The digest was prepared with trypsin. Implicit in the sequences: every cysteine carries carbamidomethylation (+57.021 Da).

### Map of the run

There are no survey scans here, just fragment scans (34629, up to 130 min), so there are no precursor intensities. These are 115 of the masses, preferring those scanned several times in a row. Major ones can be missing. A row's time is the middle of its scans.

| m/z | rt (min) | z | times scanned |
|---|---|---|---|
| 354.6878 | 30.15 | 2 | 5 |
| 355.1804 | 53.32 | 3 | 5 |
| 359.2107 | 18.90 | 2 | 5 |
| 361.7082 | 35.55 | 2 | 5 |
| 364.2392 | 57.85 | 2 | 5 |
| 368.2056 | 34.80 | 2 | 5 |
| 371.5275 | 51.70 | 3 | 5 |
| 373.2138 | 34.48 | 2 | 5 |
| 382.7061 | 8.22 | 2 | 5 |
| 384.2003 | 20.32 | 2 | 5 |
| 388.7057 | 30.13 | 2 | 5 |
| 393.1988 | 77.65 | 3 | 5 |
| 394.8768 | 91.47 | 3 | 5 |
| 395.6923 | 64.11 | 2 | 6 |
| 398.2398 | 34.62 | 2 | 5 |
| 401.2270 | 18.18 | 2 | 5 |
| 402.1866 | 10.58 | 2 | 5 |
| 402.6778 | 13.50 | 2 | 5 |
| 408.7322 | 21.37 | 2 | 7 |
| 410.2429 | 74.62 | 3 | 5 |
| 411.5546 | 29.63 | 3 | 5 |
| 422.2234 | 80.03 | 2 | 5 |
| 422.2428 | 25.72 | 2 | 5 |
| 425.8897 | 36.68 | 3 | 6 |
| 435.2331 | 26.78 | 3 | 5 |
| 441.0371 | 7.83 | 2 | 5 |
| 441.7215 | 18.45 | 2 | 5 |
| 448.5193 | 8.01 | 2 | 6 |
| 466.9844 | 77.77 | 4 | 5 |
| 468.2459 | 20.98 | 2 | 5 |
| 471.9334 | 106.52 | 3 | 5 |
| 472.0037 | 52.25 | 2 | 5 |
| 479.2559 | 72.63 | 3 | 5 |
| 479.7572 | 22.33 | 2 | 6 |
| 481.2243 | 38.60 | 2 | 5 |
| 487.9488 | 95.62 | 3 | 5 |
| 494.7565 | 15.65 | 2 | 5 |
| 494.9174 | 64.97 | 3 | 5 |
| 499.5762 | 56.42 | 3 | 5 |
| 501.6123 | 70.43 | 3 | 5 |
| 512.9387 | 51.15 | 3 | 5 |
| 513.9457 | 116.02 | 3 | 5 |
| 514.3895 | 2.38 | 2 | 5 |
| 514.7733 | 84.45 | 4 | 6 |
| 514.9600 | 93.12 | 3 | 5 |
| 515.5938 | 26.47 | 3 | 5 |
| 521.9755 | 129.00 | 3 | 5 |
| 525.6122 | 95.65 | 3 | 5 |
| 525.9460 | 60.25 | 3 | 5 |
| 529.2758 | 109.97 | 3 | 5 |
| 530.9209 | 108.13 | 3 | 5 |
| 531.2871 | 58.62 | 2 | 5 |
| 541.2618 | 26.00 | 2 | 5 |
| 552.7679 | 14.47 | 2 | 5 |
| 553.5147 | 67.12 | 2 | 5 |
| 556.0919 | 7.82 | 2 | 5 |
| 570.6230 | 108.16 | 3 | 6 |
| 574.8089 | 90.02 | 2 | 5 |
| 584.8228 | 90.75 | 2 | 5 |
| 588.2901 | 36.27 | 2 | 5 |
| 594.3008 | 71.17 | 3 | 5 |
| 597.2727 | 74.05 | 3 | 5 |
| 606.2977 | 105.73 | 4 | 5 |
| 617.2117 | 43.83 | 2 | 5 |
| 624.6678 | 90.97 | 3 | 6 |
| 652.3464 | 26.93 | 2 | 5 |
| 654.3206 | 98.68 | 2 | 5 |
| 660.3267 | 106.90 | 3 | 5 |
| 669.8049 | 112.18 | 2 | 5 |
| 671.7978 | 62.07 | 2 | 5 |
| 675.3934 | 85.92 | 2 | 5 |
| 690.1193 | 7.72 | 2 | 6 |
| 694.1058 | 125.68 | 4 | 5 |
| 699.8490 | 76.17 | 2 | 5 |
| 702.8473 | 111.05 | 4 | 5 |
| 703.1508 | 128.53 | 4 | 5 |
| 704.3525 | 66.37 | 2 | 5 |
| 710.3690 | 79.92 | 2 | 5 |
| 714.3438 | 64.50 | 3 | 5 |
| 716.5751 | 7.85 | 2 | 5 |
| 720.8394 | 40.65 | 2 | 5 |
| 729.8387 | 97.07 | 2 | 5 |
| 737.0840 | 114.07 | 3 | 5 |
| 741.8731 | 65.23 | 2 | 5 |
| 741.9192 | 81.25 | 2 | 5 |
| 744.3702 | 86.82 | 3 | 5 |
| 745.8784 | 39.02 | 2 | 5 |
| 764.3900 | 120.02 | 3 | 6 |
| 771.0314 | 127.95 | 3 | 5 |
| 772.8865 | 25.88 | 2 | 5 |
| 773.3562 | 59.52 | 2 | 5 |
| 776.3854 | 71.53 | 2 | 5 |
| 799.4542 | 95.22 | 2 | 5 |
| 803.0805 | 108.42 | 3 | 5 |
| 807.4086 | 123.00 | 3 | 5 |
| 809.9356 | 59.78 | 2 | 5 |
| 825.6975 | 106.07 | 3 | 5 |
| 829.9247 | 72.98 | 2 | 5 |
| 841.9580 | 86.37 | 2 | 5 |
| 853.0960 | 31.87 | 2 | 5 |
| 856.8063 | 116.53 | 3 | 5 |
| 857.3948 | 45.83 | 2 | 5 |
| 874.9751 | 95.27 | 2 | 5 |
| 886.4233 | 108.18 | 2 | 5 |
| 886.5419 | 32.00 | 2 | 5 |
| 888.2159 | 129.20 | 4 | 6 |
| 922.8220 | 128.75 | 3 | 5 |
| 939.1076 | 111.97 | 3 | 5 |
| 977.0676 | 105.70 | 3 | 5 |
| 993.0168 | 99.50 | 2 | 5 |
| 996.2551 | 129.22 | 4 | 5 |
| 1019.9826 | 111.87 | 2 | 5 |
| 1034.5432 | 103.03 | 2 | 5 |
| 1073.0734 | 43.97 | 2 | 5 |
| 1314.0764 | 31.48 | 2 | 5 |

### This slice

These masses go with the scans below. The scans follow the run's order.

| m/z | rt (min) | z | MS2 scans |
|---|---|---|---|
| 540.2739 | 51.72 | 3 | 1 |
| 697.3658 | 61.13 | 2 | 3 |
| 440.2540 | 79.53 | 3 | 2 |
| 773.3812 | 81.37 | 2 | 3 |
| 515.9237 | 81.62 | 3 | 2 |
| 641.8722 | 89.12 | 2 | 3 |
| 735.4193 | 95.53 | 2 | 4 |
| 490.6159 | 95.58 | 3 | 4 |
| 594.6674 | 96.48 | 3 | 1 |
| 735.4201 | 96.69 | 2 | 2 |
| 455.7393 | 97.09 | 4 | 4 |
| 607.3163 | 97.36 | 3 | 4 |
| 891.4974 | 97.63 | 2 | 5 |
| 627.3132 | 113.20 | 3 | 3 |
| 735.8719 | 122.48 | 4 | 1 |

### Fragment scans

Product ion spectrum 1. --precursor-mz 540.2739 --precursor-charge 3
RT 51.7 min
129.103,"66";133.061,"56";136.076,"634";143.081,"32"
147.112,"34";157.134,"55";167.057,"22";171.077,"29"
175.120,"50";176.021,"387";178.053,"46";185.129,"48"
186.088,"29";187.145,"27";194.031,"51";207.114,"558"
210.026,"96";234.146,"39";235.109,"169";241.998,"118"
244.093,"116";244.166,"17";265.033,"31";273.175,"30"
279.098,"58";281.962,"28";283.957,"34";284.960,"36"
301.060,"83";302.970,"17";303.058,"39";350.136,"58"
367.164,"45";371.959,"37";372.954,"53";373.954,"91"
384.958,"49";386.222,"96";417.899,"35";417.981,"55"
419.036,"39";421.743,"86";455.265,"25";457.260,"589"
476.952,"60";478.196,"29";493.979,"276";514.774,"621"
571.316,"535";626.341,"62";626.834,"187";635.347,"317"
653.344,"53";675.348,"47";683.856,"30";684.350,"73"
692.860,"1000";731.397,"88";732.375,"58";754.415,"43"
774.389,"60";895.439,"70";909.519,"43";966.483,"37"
Shortlist: no peptide assigned

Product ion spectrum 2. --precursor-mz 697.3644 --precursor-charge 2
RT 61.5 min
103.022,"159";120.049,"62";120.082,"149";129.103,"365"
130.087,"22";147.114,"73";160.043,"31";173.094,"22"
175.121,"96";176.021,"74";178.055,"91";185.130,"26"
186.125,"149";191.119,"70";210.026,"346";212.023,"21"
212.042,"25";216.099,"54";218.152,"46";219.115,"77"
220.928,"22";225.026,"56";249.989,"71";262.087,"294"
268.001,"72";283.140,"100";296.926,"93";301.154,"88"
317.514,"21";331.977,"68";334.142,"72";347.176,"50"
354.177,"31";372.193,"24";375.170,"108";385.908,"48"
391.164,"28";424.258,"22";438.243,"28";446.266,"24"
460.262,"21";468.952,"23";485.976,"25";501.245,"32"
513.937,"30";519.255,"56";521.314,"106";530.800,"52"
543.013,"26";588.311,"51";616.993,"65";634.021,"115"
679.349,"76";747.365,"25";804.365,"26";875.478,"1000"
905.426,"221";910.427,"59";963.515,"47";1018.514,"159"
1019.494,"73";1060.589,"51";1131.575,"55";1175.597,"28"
Shortlist:
#1 FADGKPVTQQFR [0.99]
Labelled peaks: y1 (175.12), y5 (679.35), y7 (875.48), y7++ (438.24), y9 (1060.59), y9++ (530.80), y10 (1175.60), y10++ (588.31), b2 (219.12), b3 (334.14), b4 (391.16), b5 (519.26), b5-H2O (501.25), a2 (191.12), internal-DGK (301.15), imm F (120.08)
Probable second peptide in the scan: GGM(ox)ILTNDEDLAK, charge 2, m/z 696.84; its peaks: y1 (147.11), y2 (218.15), b3 (262.09), b4 (375.17), y4 (446.27), y8 (905.43), y9 (1018.51)

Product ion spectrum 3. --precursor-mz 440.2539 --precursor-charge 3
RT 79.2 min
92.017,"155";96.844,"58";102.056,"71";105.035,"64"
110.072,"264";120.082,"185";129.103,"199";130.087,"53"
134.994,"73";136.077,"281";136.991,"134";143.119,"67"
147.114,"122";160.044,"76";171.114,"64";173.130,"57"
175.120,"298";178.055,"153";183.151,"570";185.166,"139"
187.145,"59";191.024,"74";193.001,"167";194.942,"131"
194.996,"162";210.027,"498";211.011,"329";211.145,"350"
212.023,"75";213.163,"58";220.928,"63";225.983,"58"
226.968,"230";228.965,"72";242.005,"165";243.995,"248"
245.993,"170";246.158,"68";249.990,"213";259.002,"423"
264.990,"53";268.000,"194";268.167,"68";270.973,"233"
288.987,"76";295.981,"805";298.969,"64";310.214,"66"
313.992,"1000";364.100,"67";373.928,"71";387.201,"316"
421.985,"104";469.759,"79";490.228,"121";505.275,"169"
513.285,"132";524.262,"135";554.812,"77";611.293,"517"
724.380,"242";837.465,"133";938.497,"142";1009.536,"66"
Shortlist:
#1 PLVATLISHPDR [0.99]
Labelled peaks: y1 (175.12), y3 (387.20), y4 (524.26), y5 (611.29), y6 (724.38), y7 (837.47), y8++ (469.76), y9 (1009.54), y9++ (505.28), y10++ (554.81), b2 (211.15), b3 (310.21), a2 (183.15), imm H (110.07)

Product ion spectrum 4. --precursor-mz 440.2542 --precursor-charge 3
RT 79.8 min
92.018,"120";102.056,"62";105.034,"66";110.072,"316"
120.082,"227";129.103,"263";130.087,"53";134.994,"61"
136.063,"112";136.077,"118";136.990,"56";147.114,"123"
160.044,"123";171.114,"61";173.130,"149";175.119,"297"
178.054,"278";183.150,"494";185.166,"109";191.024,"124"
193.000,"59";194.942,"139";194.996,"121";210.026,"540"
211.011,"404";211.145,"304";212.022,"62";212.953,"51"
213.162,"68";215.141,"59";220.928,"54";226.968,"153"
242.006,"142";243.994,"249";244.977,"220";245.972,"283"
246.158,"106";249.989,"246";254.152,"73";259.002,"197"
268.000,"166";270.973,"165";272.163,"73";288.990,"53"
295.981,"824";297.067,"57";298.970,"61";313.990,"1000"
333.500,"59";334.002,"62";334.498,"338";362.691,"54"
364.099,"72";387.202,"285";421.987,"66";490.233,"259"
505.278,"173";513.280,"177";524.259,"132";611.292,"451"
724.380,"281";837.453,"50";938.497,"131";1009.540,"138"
The same precursor as scan 3. Shared peaks include that scan's y1, y3, y4, y5, y6, y7, y9 and y9++.
Shortlist:
#1 PLVATLISHPDR [0.98]
Labelled peaks: y1 (175.12), y3 (387.20), y4 (524.26), y5 (611.29), y6 (724.38), y6++ (362.69), y7 (837.45), y8 (938.50), y9 (1009.54), y9++ (505.28), b2 (211.15), a2 (183.15), internal-VAT-H2O (254.15), internal-VAT (272.16), imm H (110.07)

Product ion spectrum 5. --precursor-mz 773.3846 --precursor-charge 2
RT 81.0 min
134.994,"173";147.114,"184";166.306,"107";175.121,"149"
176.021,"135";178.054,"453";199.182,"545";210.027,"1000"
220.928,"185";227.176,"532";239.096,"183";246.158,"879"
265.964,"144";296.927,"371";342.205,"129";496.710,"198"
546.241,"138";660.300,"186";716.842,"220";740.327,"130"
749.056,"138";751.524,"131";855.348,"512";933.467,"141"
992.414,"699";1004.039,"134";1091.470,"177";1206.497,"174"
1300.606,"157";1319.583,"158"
Shortlist:
#1 ILLDVHDSYEDAR [0.99]
Labelled peaks: y1 (175.12), y2 (246.16), y6 (740.33), y7 (855.35), y8 (992.41), y8++ (496.71), y9 (1091.47), y9++ (546.24), y10 (1206.50), y11 (1319.58), y11++ (660.30), y12++ (716.84), b2 (227.18), b11 (1300.61), a2 (199.18), internal-LLD (342.21)

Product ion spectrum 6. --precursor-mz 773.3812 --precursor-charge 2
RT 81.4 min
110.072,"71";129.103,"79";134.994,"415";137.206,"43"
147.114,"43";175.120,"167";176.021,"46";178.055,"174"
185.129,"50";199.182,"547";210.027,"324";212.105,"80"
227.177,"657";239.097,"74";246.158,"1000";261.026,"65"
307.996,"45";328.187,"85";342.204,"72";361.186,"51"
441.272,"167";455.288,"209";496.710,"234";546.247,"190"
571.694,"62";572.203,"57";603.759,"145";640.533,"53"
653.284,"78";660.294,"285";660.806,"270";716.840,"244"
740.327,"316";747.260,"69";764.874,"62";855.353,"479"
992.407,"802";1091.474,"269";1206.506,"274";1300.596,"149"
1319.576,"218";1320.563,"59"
The same precursor as scan 5 and at about the same time. The peaks in common include scan 5's y8, y8++, y9, y9++, y10, y11, y11++ and y12++.
Shortlist:
#1 ILLDVHDSYEDAR [0.99]
Labelled peaks: y1 (175.12), y2 (246.16), y3 (361.19), y5 (653.28), y6 (740.33), y7 (855.35), y8 (992.41), y8++ (496.71), y9 (1091.47), y9++ (546.25), y10 (1206.51), y10++ (603.76), y11 (1319.58), y11++ (660.29), y12++ (716.84), b2 (227.18), b4 (455.29), b11 (1300.60), a2 (199.18), precursor-NH3++ (764.87), internal-LDV (328.19), internal-LLD (342.20), internal-LLDV (441.27), imm H (110.07)

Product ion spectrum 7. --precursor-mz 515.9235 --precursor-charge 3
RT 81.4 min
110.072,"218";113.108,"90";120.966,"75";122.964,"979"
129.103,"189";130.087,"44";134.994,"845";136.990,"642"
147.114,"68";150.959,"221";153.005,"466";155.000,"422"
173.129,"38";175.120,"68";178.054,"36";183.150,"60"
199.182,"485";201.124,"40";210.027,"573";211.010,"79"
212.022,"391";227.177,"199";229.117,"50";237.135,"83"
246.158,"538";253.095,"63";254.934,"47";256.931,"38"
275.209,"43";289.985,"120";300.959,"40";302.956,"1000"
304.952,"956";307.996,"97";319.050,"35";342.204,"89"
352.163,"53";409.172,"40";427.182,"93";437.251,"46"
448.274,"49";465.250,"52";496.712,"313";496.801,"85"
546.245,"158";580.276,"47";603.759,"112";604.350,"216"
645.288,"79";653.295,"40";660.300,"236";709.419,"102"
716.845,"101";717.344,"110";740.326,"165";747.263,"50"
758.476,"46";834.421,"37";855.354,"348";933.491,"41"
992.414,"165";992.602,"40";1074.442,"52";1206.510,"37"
The same neutral mass as scan 6, at another charge and at about the same time. Shared peaks include scan 6's y7, y8, y8++, y9++, y10, y10++, y11++ and y12++.
Shortlist:
#1 ILLDVHDSYEDAR [0.99]
Labelled peaks: y1 (175.12), y2 (246.16), y5 (653.30), y6 (740.33), y7 (855.35), y8 (992.41), y8++ (496.71), y9++ (546.25), y10 (1206.51), y10++ (603.76), y11++ (660.30), y12++ (716.85), b2 (227.18), a2 (199.18), internal-LLD (342.20), internal-DVH (352.16), internal-LDVH (465.25), imm H (110.07), y12++ iso1 (717.34)

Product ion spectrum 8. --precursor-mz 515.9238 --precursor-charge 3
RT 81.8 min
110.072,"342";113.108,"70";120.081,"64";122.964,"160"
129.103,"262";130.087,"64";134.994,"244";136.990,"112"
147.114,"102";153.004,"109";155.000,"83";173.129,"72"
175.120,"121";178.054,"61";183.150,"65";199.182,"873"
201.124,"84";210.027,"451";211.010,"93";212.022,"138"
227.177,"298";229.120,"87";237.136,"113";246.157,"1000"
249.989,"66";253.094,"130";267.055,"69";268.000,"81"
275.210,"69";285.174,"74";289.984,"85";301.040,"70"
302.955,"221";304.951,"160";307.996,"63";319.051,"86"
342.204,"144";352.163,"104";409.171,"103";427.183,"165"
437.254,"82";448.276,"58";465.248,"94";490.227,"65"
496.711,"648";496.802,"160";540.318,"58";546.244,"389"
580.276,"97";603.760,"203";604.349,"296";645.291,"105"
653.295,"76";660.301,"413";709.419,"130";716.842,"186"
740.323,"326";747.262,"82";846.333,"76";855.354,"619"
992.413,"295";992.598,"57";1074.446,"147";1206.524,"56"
Same precursor as scan 7 and at about the same time. The peaks in common include that scan's y6, y7, y8, y8++, y9++, y10++, y11++ and y12++.
Shortlist:
#1 ILLDVHDSYEDAR [0.99]
Labelled peaks: y1 (175.12), y2 (246.16), y4 (490.23), y5 (653.30), y6 (740.32), y7 (855.35), y8 (992.41), y8++ (496.71), y9++ (546.24), y10++ (603.76), y11++ (660.30), y12++ (716.84), b2 (227.18), y9-NH3 (1074.45), a2 (199.18), internal-LD-CO (201.12), internal-LD (229.12), internal-VH (237.14), internal-HD (253.09), internal-LLD (342.20), internal-DVH (352.16), internal-LDVH (465.25), imm H (110.07)

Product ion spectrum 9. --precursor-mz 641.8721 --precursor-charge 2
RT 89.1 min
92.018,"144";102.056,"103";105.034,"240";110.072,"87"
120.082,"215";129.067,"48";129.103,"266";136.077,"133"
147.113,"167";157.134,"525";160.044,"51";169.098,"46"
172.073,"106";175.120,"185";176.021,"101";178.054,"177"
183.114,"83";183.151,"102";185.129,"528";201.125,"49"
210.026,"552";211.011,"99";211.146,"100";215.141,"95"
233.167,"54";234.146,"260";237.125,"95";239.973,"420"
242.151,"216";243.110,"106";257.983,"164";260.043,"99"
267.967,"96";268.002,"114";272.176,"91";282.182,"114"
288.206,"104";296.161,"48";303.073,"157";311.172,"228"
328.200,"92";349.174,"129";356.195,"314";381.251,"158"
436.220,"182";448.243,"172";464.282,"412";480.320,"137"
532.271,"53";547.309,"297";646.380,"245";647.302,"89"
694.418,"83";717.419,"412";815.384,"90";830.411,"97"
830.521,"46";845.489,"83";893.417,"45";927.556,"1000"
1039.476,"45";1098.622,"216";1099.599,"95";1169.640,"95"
Shortlist:
#1 LAGNPLAVVVDSK [0.99]
Labelled peaks: y1 (147.11), y2 (234.15), y3 (349.17), y4 (448.24), y5 (547.31), y6 (646.38), y7 (717.42), y9 (927.56), y9++ (464.28), y11 (1098.62), b2 (185.13), b3 (242.15), b4 (356.20), y1-H2O (129.10), b5-NH3 (436.22), a2 (157.13), a4 (328.20), internal-AG (129.07), internal-GN (172.07), internal-PL-CO (183.15), internal-PL (211.15), internal-AGN (243.11), internal-PLA (282.18), internal-PLAV (381.25), internal-PLAVV (480.32)

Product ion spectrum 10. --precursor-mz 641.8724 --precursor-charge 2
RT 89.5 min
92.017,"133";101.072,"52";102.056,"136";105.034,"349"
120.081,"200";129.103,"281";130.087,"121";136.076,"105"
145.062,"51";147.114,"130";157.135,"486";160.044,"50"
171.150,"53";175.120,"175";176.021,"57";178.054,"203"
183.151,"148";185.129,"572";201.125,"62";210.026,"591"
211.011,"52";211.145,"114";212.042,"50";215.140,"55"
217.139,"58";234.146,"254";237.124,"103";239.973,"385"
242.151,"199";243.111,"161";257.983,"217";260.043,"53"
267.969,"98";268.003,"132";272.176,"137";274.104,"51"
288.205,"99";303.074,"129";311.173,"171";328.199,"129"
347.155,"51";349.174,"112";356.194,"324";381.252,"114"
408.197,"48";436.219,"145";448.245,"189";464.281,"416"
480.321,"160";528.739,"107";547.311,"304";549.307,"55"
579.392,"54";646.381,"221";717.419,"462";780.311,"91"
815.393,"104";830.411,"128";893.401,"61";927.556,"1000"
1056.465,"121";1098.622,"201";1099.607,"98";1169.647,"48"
The same precursor as scan 9 and at about the same time. Recurring here: scan 9's y3, y4, y5, y6, y7, y9, y9++ and y11.
Shortlist:
#1 LAGNPLAVVVDSK [0.99]
Labelled peaks: y1 (147.11), y2 (234.15), y3 (349.17), y4 (448.25), y5 (547.31), y6 (646.38), y7 (717.42), y9 (927.56), y9++ (464.28), y11 (1098.62), b2 (185.13), b3 (242.15), b4 (356.19), y1-H2O (129.10), y1-NH3 (130.09), b5-NH3 (436.22), b6-NH3 (549.31), a2 (157.14), a4 (328.20), internal-PL-CO (183.15), internal-PL (211.15), internal-AGN (243.11), internal-PLAV (381.25), internal-PLAVV (480.32), internal-PLAVVV (579.39)

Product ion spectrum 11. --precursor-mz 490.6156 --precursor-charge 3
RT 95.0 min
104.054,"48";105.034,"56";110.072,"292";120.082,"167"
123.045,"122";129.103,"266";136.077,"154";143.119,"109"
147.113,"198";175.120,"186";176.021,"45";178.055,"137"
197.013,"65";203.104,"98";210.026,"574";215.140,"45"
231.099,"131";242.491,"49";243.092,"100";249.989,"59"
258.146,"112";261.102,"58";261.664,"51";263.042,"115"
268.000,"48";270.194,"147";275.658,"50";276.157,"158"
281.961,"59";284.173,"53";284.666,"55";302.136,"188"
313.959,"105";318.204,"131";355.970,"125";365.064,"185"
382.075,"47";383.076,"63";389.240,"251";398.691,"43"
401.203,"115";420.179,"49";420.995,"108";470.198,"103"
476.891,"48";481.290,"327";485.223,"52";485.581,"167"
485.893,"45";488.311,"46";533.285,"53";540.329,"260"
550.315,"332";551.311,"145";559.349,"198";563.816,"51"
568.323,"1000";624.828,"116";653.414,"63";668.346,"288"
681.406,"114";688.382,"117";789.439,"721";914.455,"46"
Shortlist:
#1 RLPNSITEAVLEK [0.70]
#2 RIPNSITEAVLEK [0.30]
Mass alone cannot separate the I and L versions.
Labelled peaks (best match): y1 (147.11), y2 (276.16), y3 (389.24), y4 (488.31), y5 (559.35), y6 (688.38), y7 (789.44), b2 (270.19), b4 (481.29), b5 (568.32), b5++ (284.67), b6 (681.41), y1-H2O (129.10), y2-H2O (258.15), b3-H2O++ (175.12), b5-H2O (550.32), b5-H2O++ (275.66), a5 (540.33), a6 (653.41), internal-TE-CO (203.10), internal-IT (215.14), internal-TE (231.10), internal-TEA (302.14), internal-TEAV (401.20)

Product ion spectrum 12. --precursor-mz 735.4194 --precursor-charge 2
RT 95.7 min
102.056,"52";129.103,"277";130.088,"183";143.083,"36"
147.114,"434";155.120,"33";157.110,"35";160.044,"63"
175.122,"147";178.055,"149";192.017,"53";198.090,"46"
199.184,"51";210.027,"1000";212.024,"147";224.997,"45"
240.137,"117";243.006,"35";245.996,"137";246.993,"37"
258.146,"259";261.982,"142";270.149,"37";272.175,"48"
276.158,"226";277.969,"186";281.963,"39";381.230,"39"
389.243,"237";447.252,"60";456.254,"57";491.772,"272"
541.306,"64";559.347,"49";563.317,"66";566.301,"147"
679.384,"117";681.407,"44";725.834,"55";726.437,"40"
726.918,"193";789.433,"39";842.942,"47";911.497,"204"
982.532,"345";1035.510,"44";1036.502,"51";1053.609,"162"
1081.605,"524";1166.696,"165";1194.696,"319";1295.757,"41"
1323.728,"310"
Shortlist:
#1 RLPNSITEAVLEK [0.70]
#2 RIPNSITEAVLEK [0.30]
Mass alone cannot separate the I and L versions.
Labelled peaks (best match): y1 (147.11), y2 (276.16), y3 (389.24), y5 (559.35), y7 (789.43), b6 (681.41), b8 (911.50), b8++ (456.25), b9 (982.53), b9++ (491.77), b10 (1081.61), b10++ (541.31), b11 (1194.70), b12 (1323.73), y1-H2O (129.10), y1-NH3 (130.09), y2-H2O (258.15), b8-H2O++ (447.25), a10 (1053.61), a11 (1166.70), precursor-NH3++ (726.92), imm E (102.06)

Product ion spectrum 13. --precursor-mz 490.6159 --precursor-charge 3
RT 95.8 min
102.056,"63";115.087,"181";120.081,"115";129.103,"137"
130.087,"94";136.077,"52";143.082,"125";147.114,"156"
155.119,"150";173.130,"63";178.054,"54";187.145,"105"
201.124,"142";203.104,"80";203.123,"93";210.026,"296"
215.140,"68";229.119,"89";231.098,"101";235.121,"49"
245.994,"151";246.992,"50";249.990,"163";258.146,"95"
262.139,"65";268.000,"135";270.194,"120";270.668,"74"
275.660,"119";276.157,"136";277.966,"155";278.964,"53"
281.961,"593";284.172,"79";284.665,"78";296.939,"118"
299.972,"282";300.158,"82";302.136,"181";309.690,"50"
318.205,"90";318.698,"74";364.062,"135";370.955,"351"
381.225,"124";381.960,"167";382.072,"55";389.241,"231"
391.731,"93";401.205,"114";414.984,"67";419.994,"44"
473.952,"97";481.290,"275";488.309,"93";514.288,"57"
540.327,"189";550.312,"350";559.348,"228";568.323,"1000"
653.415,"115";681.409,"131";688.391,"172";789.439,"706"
Shortlist:
#1 RLPNSITEAVLEK [0.70]
#2 RIPNSITEAVLEK [0.30]
Mass alone cannot separate the I and L versions.
Labelled peaks (best match): y1 (147.11), y2 (276.16), y3 (389.24), y4 (488.31), y5 (559.35), y6 (688.39), y7 (789.44), b2 (270.19), b4 (481.29), b5 (568.32), b5++ (284.67), b6 (681.41), b7++ (391.73), y1-H2O (129.10), y1-NH3 (130.09), y2-H2O (258.15), b5-H2O (550.31), b5-H2O++ (275.66), a5 (540.33), a6 (653.42), internal-SI-CO (173.13), internal-IT-CO (187.15), internal-SI (201.12), internal-TE-CO (203.10), internal-IT (215.14), internal-TE (231.10), internal-EAV (300.16), internal-TEA (302.14), internal-TEAV (401.21), imm E (102.06)

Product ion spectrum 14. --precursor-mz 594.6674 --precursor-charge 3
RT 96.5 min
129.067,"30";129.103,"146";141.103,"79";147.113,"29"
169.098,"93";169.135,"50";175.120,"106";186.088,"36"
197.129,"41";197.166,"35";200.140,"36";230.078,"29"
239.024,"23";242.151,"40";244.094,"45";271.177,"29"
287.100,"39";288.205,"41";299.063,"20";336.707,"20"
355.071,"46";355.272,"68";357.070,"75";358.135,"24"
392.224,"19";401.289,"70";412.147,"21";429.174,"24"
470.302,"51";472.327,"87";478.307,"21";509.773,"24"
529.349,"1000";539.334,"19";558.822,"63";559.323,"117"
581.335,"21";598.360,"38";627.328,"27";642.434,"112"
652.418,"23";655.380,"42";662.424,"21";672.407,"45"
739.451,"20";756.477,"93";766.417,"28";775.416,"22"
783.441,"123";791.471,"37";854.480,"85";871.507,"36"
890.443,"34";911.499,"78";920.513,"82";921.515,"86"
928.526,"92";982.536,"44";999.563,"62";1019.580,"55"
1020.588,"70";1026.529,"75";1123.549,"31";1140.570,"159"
Shortlist:
#1 KLLDQGQAGDNIGALIR [0.75]
#2 KLLDQGQAGDNIGALLR [0.20]
Mass alone cannot separate the I and L versions.
Labelled peaks (best match): y1 (175.12), y2 (288.21), y3 (401.29), y4 (472.33), y5 (529.35), y6 (642.43), y7 (756.48), y8 (871.51), y9 (928.53), y10 (999.56), b3 (355.27), b4 (470.30), b5 (598.36), b6 (655.38), b7 (783.44), b7++ (392.22), b8 (854.48), b9 (911.50), b10 (1026.53), b11 (1140.57), b12++ (627.33), y2-NH3 (271.18), y7-NH3 (739.45), y10-NH3 (982.54), b3-H2O++ (169.14), b5-NH3 (581.34), b7-NH3 (766.42), b11-NH3 (1123.55), internal-AG (129.07), internal-QG (186.09), internal-DN (230.08), internal-IGA (242.15), internal-DQ (244.09), internal-GDN (287.10), internal-AGDN (358.14), internal-DQGQ (429.17)

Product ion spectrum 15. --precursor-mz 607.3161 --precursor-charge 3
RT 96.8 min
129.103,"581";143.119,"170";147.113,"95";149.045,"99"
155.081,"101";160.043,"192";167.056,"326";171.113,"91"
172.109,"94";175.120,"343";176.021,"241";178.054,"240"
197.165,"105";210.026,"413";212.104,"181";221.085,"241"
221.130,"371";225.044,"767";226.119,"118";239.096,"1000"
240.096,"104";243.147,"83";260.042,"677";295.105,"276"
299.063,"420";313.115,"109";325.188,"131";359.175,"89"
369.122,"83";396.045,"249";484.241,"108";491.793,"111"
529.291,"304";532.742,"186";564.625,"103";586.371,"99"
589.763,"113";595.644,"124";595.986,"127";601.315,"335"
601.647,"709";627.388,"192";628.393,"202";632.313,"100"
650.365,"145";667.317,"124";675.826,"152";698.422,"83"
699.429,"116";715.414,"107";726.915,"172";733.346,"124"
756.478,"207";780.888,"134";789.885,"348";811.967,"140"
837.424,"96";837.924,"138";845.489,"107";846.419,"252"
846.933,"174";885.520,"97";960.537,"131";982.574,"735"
Shortlist:
#1 KLLDQGQAGDNIGALIR + a calcium ion in place of two protons (+37.947 Da) (site open) [0.35]
#2 KLLDQGQAGDNIGALLR and a calcium ion in place of two protons (+37.947 Da), position not fixed by the fragments [0.05]
#3 another sequence or form [0.60]
Mass alone cannot separate the I and L versions.
Labelled peaks (best match): y1 (175.12), y7 (756.48), y13++ (675.83), y14++ (733.35), y15++ (789.89), y16+++ (564.63), b10++ (532.74), b11++ (589.76), y13-NH3++ (667.32), y15-H2O++ (780.89), y16-H2O++ (837.42), precursor-H2O+++ (601.32), precursor-NH3+++ (601.65), y16-H2O++ iso1 (837.92)

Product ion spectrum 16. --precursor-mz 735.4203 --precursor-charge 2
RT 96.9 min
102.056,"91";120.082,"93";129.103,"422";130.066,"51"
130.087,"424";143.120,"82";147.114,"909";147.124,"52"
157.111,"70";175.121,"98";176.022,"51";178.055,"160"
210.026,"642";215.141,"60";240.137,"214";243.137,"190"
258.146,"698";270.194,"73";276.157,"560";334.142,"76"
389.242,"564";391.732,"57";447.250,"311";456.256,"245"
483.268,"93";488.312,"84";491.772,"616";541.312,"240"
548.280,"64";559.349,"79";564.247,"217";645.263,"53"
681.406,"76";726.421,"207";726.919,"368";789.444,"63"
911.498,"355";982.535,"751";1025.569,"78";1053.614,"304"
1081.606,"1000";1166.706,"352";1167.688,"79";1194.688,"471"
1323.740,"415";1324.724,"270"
Shortlist:
#1 RLPNSITEAVLEK [0.70]
#2 RIPNSITEAVLEK [0.30]
Mass alone cannot separate the I and L versions.
Labelled peaks (best match): y1 (147.11), y2 (276.16), y3 (389.24), y4 (488.31), y5 (559.35), y7 (789.44), b2 (270.19), b6 (681.41), b7++ (391.73), b8 (911.50), b8++ (456.26), b9 (982.54), b9++ (491.77), b10 (1081.61), b10++ (541.31), b11 (1194.69), b12 (1323.74), y1-H2O (129.10), y1-NH3 (130.09), y2-H2O (258.15), b8-H2O++ (447.25), a10 (1053.61), precursor-H2O++ (726.42), internal-IT (215.14), internal-LE (243.14), imm E (102.06)

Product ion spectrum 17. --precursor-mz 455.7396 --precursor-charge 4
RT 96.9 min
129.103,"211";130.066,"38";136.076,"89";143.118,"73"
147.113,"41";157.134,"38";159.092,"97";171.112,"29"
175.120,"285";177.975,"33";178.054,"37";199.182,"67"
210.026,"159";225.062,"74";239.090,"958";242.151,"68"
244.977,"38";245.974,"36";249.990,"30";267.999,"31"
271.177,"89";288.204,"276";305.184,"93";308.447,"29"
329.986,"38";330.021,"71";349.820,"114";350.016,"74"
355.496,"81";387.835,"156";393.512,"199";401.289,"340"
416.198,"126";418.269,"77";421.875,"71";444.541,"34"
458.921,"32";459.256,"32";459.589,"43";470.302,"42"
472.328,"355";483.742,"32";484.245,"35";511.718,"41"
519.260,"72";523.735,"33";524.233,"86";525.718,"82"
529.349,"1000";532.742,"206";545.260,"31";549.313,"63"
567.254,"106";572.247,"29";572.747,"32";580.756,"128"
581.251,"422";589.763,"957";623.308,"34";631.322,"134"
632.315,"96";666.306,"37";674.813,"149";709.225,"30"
Shortlist:
#1 KLLDQGQAGDNIGALIR + a calcium ion in place of two protons (+37.947 Da) (site open) [0.75]
#2 KLLDQGQAGDNIGALLR and a calcium ion in place of two protons (+37.947 Da), position not fixed by the fragments [0.15]
Mass alone cannot separate the I and L versions.
Labelled peaks (best match): y1 (175.12), y2 (288.20), y3 (401.29), y4 (472.33), y5 (529.35), y9++ (483.74), y10++ (519.26), b4 (470.30), b10++ (532.74), b11++ (589.76), b13++ (674.81), y2-NH3 (271.18), b10-H2O++ (523.74), b10-NH3++ (524.23), b11-H2O++ (580.76), b11-NH3++ (581.25), b13-NH3++ (666.31), internal-IG-CO (143.12), internal-IG (171.11), internal-IGA (242.15), y9++ iso1 (484.25)

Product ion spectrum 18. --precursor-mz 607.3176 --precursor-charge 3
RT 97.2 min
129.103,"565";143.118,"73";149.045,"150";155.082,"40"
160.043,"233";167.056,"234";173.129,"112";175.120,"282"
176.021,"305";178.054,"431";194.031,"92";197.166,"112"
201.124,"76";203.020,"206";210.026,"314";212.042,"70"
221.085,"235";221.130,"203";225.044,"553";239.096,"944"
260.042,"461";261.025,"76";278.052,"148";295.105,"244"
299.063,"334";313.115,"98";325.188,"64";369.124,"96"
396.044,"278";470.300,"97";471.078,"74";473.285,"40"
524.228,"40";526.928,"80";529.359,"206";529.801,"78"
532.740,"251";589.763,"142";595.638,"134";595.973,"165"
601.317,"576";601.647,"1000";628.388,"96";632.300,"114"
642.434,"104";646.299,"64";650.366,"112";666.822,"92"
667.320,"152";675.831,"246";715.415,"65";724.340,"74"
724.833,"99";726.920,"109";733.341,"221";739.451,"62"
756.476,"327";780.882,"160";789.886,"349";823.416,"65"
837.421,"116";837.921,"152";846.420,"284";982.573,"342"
Shortlist:
#1 KLLDQGQAGDNIGALIR + a calcium ion in place of two protons (+37.947 Da) (site open) [0.75]
#2 KLLDQGQAGDNIGALLR with a calcium ion in place of two protons (+37.947 Da) (unlocalised) [0.15]
Mass alone cannot separate the I and L versions.
Labelled peaks (best match): y1 (175.12), y6 (642.43), y7 (756.48), y13++ (675.83), y14++ (733.34), y15++ (789.89), y15+++ (526.93), y16++ (846.42), b4 (470.30), b10++ (532.74), b11++ (589.76), b12++ (646.30), b16++ (823.42), y7-NH3 (739.45), y13-H2O++ (666.82), y13-NH3++ (667.32), y14-H2O++ (724.34), y14-NH3++ (724.83), y15-H2O++ (780.88), y16-H2O++ (837.42), y16-NH3++ (837.92), b10-NH3++ (524.23), precursor-H2O+++ (601.32), precursor-NH3+++ (601.65)

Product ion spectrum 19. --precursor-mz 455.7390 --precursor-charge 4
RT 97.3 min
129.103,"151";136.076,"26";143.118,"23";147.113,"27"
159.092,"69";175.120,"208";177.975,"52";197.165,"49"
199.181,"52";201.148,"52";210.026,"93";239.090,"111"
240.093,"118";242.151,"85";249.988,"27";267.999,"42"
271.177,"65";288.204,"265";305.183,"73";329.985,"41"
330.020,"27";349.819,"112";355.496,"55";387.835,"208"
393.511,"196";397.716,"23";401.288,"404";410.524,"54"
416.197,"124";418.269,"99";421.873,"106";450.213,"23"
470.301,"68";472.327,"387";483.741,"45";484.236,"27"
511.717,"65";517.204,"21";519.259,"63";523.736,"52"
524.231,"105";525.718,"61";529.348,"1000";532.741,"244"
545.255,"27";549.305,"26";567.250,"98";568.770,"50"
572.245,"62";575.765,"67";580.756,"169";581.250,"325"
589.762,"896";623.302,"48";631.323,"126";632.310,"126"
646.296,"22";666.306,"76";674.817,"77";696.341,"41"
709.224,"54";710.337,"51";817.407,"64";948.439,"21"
Shortlist:
#1 KLLDQGQAGDNIGALIR and a calcium ion in place of two protons (+37.947 Da), position not fixed by the fragments [0.75]
#2 KLLDQGQAGDNIGALLR, carrying a calcium ion in place of two protons (+37.947 Da) at an undetermined site [0.15]
Mass alone cannot separate the I and L versions.
Labelled peaks (best match): y1 (175.12), y2 (288.20), y3 (401.29), y3++ (201.15), y4 (472.33), y5 (529.35), y9++ (483.74), y10++ (519.26), b4 (470.30), b10++ (532.74), b11++ (589.76), b12++ (646.30), b13++ (674.82), b14++ (710.34), y2-NH3 (271.18), b10-H2O++ (523.74), b10-NH3++ (524.23), b11-H2O++ (580.76), b11-NH3++ (581.25), b13-NH3++ (666.31), internal-IGA (242.15)

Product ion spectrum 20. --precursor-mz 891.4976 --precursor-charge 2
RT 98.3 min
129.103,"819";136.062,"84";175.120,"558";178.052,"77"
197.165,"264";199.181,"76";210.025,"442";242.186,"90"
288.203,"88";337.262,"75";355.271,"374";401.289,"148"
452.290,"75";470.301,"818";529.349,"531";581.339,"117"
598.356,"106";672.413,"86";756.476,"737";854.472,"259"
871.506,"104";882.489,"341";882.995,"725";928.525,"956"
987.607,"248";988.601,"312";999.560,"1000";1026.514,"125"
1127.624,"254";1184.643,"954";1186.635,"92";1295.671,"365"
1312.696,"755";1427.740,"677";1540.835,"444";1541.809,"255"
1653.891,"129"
Shortlist:
#1 KLLDQGQAGDNIGALIR [0.75]
#2 KLLDQGQAGDNIGALLR [0.20]
Mass alone cannot separate the I and L versions.
Labelled peaks (best match): y1 (175.12), y2 (288.20), y3 (401.29), y5 (529.35), y7 (756.48), y8 (871.51), y9 (928.53), y10 (999.56), y11 (1127.62), y12 (1184.64), y13 (1312.70), y14 (1427.74), y15 (1540.84), y16 (1653.89), b2 (242.19), b3 (355.27), b4 (470.30), b5 (598.36), b8 (854.47), b10 (1026.51), y13-NH3 (1295.67), b3-H2O (337.26), b4-H2O (452.29), b5-NH3 (581.34), precursor-H2O++ (882.49), precursor-NH3++ (883.00)

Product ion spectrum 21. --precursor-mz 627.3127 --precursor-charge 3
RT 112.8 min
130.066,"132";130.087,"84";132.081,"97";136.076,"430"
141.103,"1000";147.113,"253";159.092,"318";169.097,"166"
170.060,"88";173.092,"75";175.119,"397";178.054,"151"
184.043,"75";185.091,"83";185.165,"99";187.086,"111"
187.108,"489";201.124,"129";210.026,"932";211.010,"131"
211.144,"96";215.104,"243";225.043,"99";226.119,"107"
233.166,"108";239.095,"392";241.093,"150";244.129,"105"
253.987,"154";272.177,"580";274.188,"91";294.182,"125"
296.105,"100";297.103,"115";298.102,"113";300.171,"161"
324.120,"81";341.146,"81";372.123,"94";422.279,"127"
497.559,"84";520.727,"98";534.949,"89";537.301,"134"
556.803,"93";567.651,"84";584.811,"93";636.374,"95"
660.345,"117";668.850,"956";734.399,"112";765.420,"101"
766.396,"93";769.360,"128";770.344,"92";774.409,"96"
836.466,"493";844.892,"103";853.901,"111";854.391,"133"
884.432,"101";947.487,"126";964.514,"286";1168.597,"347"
Shortlist:
#1 IWEDPAGFQAEVDKFK [0.99]
Labelled peaks: y1 (147.11), y2 (294.18), y3 (422.28), y4 (537.30), y5 (636.37), y6 (765.42), y7 (836.47), y8 (964.51), y10 (1168.60), y10++ (584.81), y12++ (668.85), b2 (300.17), b7 (769.36), y1-NH3 (130.09), y8-NH3 (947.49), y12-NH3++ (660.35), a2 (272.18), internal-PAG (226.12), internal-DPAG (341.15), imm W (159.09)

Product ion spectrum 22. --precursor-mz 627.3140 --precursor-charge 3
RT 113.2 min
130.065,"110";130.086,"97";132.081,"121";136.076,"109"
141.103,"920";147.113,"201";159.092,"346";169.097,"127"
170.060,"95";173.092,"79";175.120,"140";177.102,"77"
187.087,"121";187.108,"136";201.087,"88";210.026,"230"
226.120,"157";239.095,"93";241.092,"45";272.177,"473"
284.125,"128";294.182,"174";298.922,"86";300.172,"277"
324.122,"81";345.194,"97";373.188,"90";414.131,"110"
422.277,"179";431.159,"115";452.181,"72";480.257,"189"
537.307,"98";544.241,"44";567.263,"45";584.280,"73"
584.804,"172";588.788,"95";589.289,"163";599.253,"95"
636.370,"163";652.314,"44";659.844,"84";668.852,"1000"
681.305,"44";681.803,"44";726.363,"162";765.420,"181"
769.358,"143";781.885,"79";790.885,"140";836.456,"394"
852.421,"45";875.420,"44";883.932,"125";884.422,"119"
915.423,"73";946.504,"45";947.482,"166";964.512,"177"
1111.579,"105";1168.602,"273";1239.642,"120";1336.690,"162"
The same precursor as scan 21 and at about the same time. Shared peaks include scan 21's y4, y5, y6, y7, y8, y10, y10++ and y12++.
Shortlist:
#1 IWEDPAGFQAEVDKFK [0.99]
Labelled peaks: y1 (147.11), y2 (294.18), y3 (422.28), y4 (537.31), y5 (636.37), y6 (765.42), y7 (836.46), y8 (964.51), y9 (1111.58), y10 (1168.60), y10++ (584.80), y11 (1239.64), y12 (1336.69), y12++ (668.85), y13++ (726.36), y14++ (790.89), y15++ (883.93), b2 (300.17), b4 (544.24), b7 (769.36), y1-NH3 (130.09), y8-H2O (946.50), y8-NH3 (947.48), y12-H2O++ (659.84), y14-H2O++ (781.89), y15-NH3++ (875.42), a2 (272.18), internal-PA-CO (141.10), internal-PA (169.10), internal-AE-CO (173.09), internal-AE (201.09), internal-PAG (226.12), internal-DPA (284.13), internal-PAGF (373.19), internal-WED (431.16), imm W (159.09)

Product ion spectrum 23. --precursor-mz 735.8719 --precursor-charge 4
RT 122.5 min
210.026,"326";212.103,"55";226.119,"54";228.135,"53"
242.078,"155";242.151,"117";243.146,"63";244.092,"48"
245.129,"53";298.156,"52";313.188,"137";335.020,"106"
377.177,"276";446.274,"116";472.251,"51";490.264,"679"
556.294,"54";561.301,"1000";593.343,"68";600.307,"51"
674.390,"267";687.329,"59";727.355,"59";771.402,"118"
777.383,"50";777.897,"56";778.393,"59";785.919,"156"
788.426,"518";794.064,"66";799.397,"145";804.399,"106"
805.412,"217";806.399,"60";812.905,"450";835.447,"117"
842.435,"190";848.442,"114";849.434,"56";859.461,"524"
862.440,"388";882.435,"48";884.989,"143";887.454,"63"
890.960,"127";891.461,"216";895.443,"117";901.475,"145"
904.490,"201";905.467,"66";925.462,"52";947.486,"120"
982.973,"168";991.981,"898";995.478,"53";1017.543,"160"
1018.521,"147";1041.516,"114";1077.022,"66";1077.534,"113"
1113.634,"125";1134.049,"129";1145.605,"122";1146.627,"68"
Shortlist:
#1 KNPAETFLIEGHTDAVGSDVANLALSDR [0.90]
Labelled peaks: y3 (377.18), y4 (490.26), y5 (561.30), y6 (674.39), y7 (788.43), y8 (859.46), b2 (243.15), b8 (901.48), b14++ (777.38), b15++ (812.91), b16++ (862.44), b17++ (890.96), b19++ (991.98), b20++ (1041.52), b21++ (1077.02), b22++ (1134.05), b23+++ (794.06), y4-H2O (472.25), y7-NH3 (771.40), y8-NH3 (842.44), y12-H2O++ (600.31), b2-NH3 (226.12), b15-NH3++ (804.40), b17-NH3++ (882.44), b18-H2O++ (925.46), b19-H2O++ (982.97), internal-NP (212.10), internal-NL (228.14), b17++ iso1 (891.46)

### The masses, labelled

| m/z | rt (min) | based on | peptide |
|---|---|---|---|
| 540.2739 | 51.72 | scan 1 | unlabelled |
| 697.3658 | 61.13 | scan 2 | FADGKPVTQQFR |
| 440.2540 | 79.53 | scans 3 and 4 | PLVATLISHPDR |
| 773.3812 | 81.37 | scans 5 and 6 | ILLDVHDSYEDAR |
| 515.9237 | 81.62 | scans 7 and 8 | ILLDVHDSYEDAR |
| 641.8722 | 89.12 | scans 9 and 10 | LAGNPLAVVVDSK |
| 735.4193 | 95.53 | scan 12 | RLPNSITEAVLEK (I or L uncertain) |
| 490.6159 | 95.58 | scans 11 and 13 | RLPNSITEAVLEK (I or L uncertain) |
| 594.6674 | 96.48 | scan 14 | KLLDQGQAGDNIGALIR (I or L uncertain) |
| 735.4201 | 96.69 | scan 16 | RLPNSITEAVLEK (I or L uncertain) |
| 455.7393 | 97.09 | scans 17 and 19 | KLLDQGQAGDNIGALIR, carrying a calcium ion in place of two protons (+37.947 Da) at an undetermined site (I or L uncertain) |
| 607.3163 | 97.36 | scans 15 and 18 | KLLDQGQAGDNIGALIR + a calcium ion in place of two protons (+37.947 Da) (site open) (I or L uncertain) |
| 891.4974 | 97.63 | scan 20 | KLLDQGQAGDNIGALIR (I or L uncertain) |
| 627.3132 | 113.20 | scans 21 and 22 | IWEDPAGFQAEVDKFK |
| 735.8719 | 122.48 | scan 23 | KNPAETFLIEGHTDAVGSDVANLALSDR |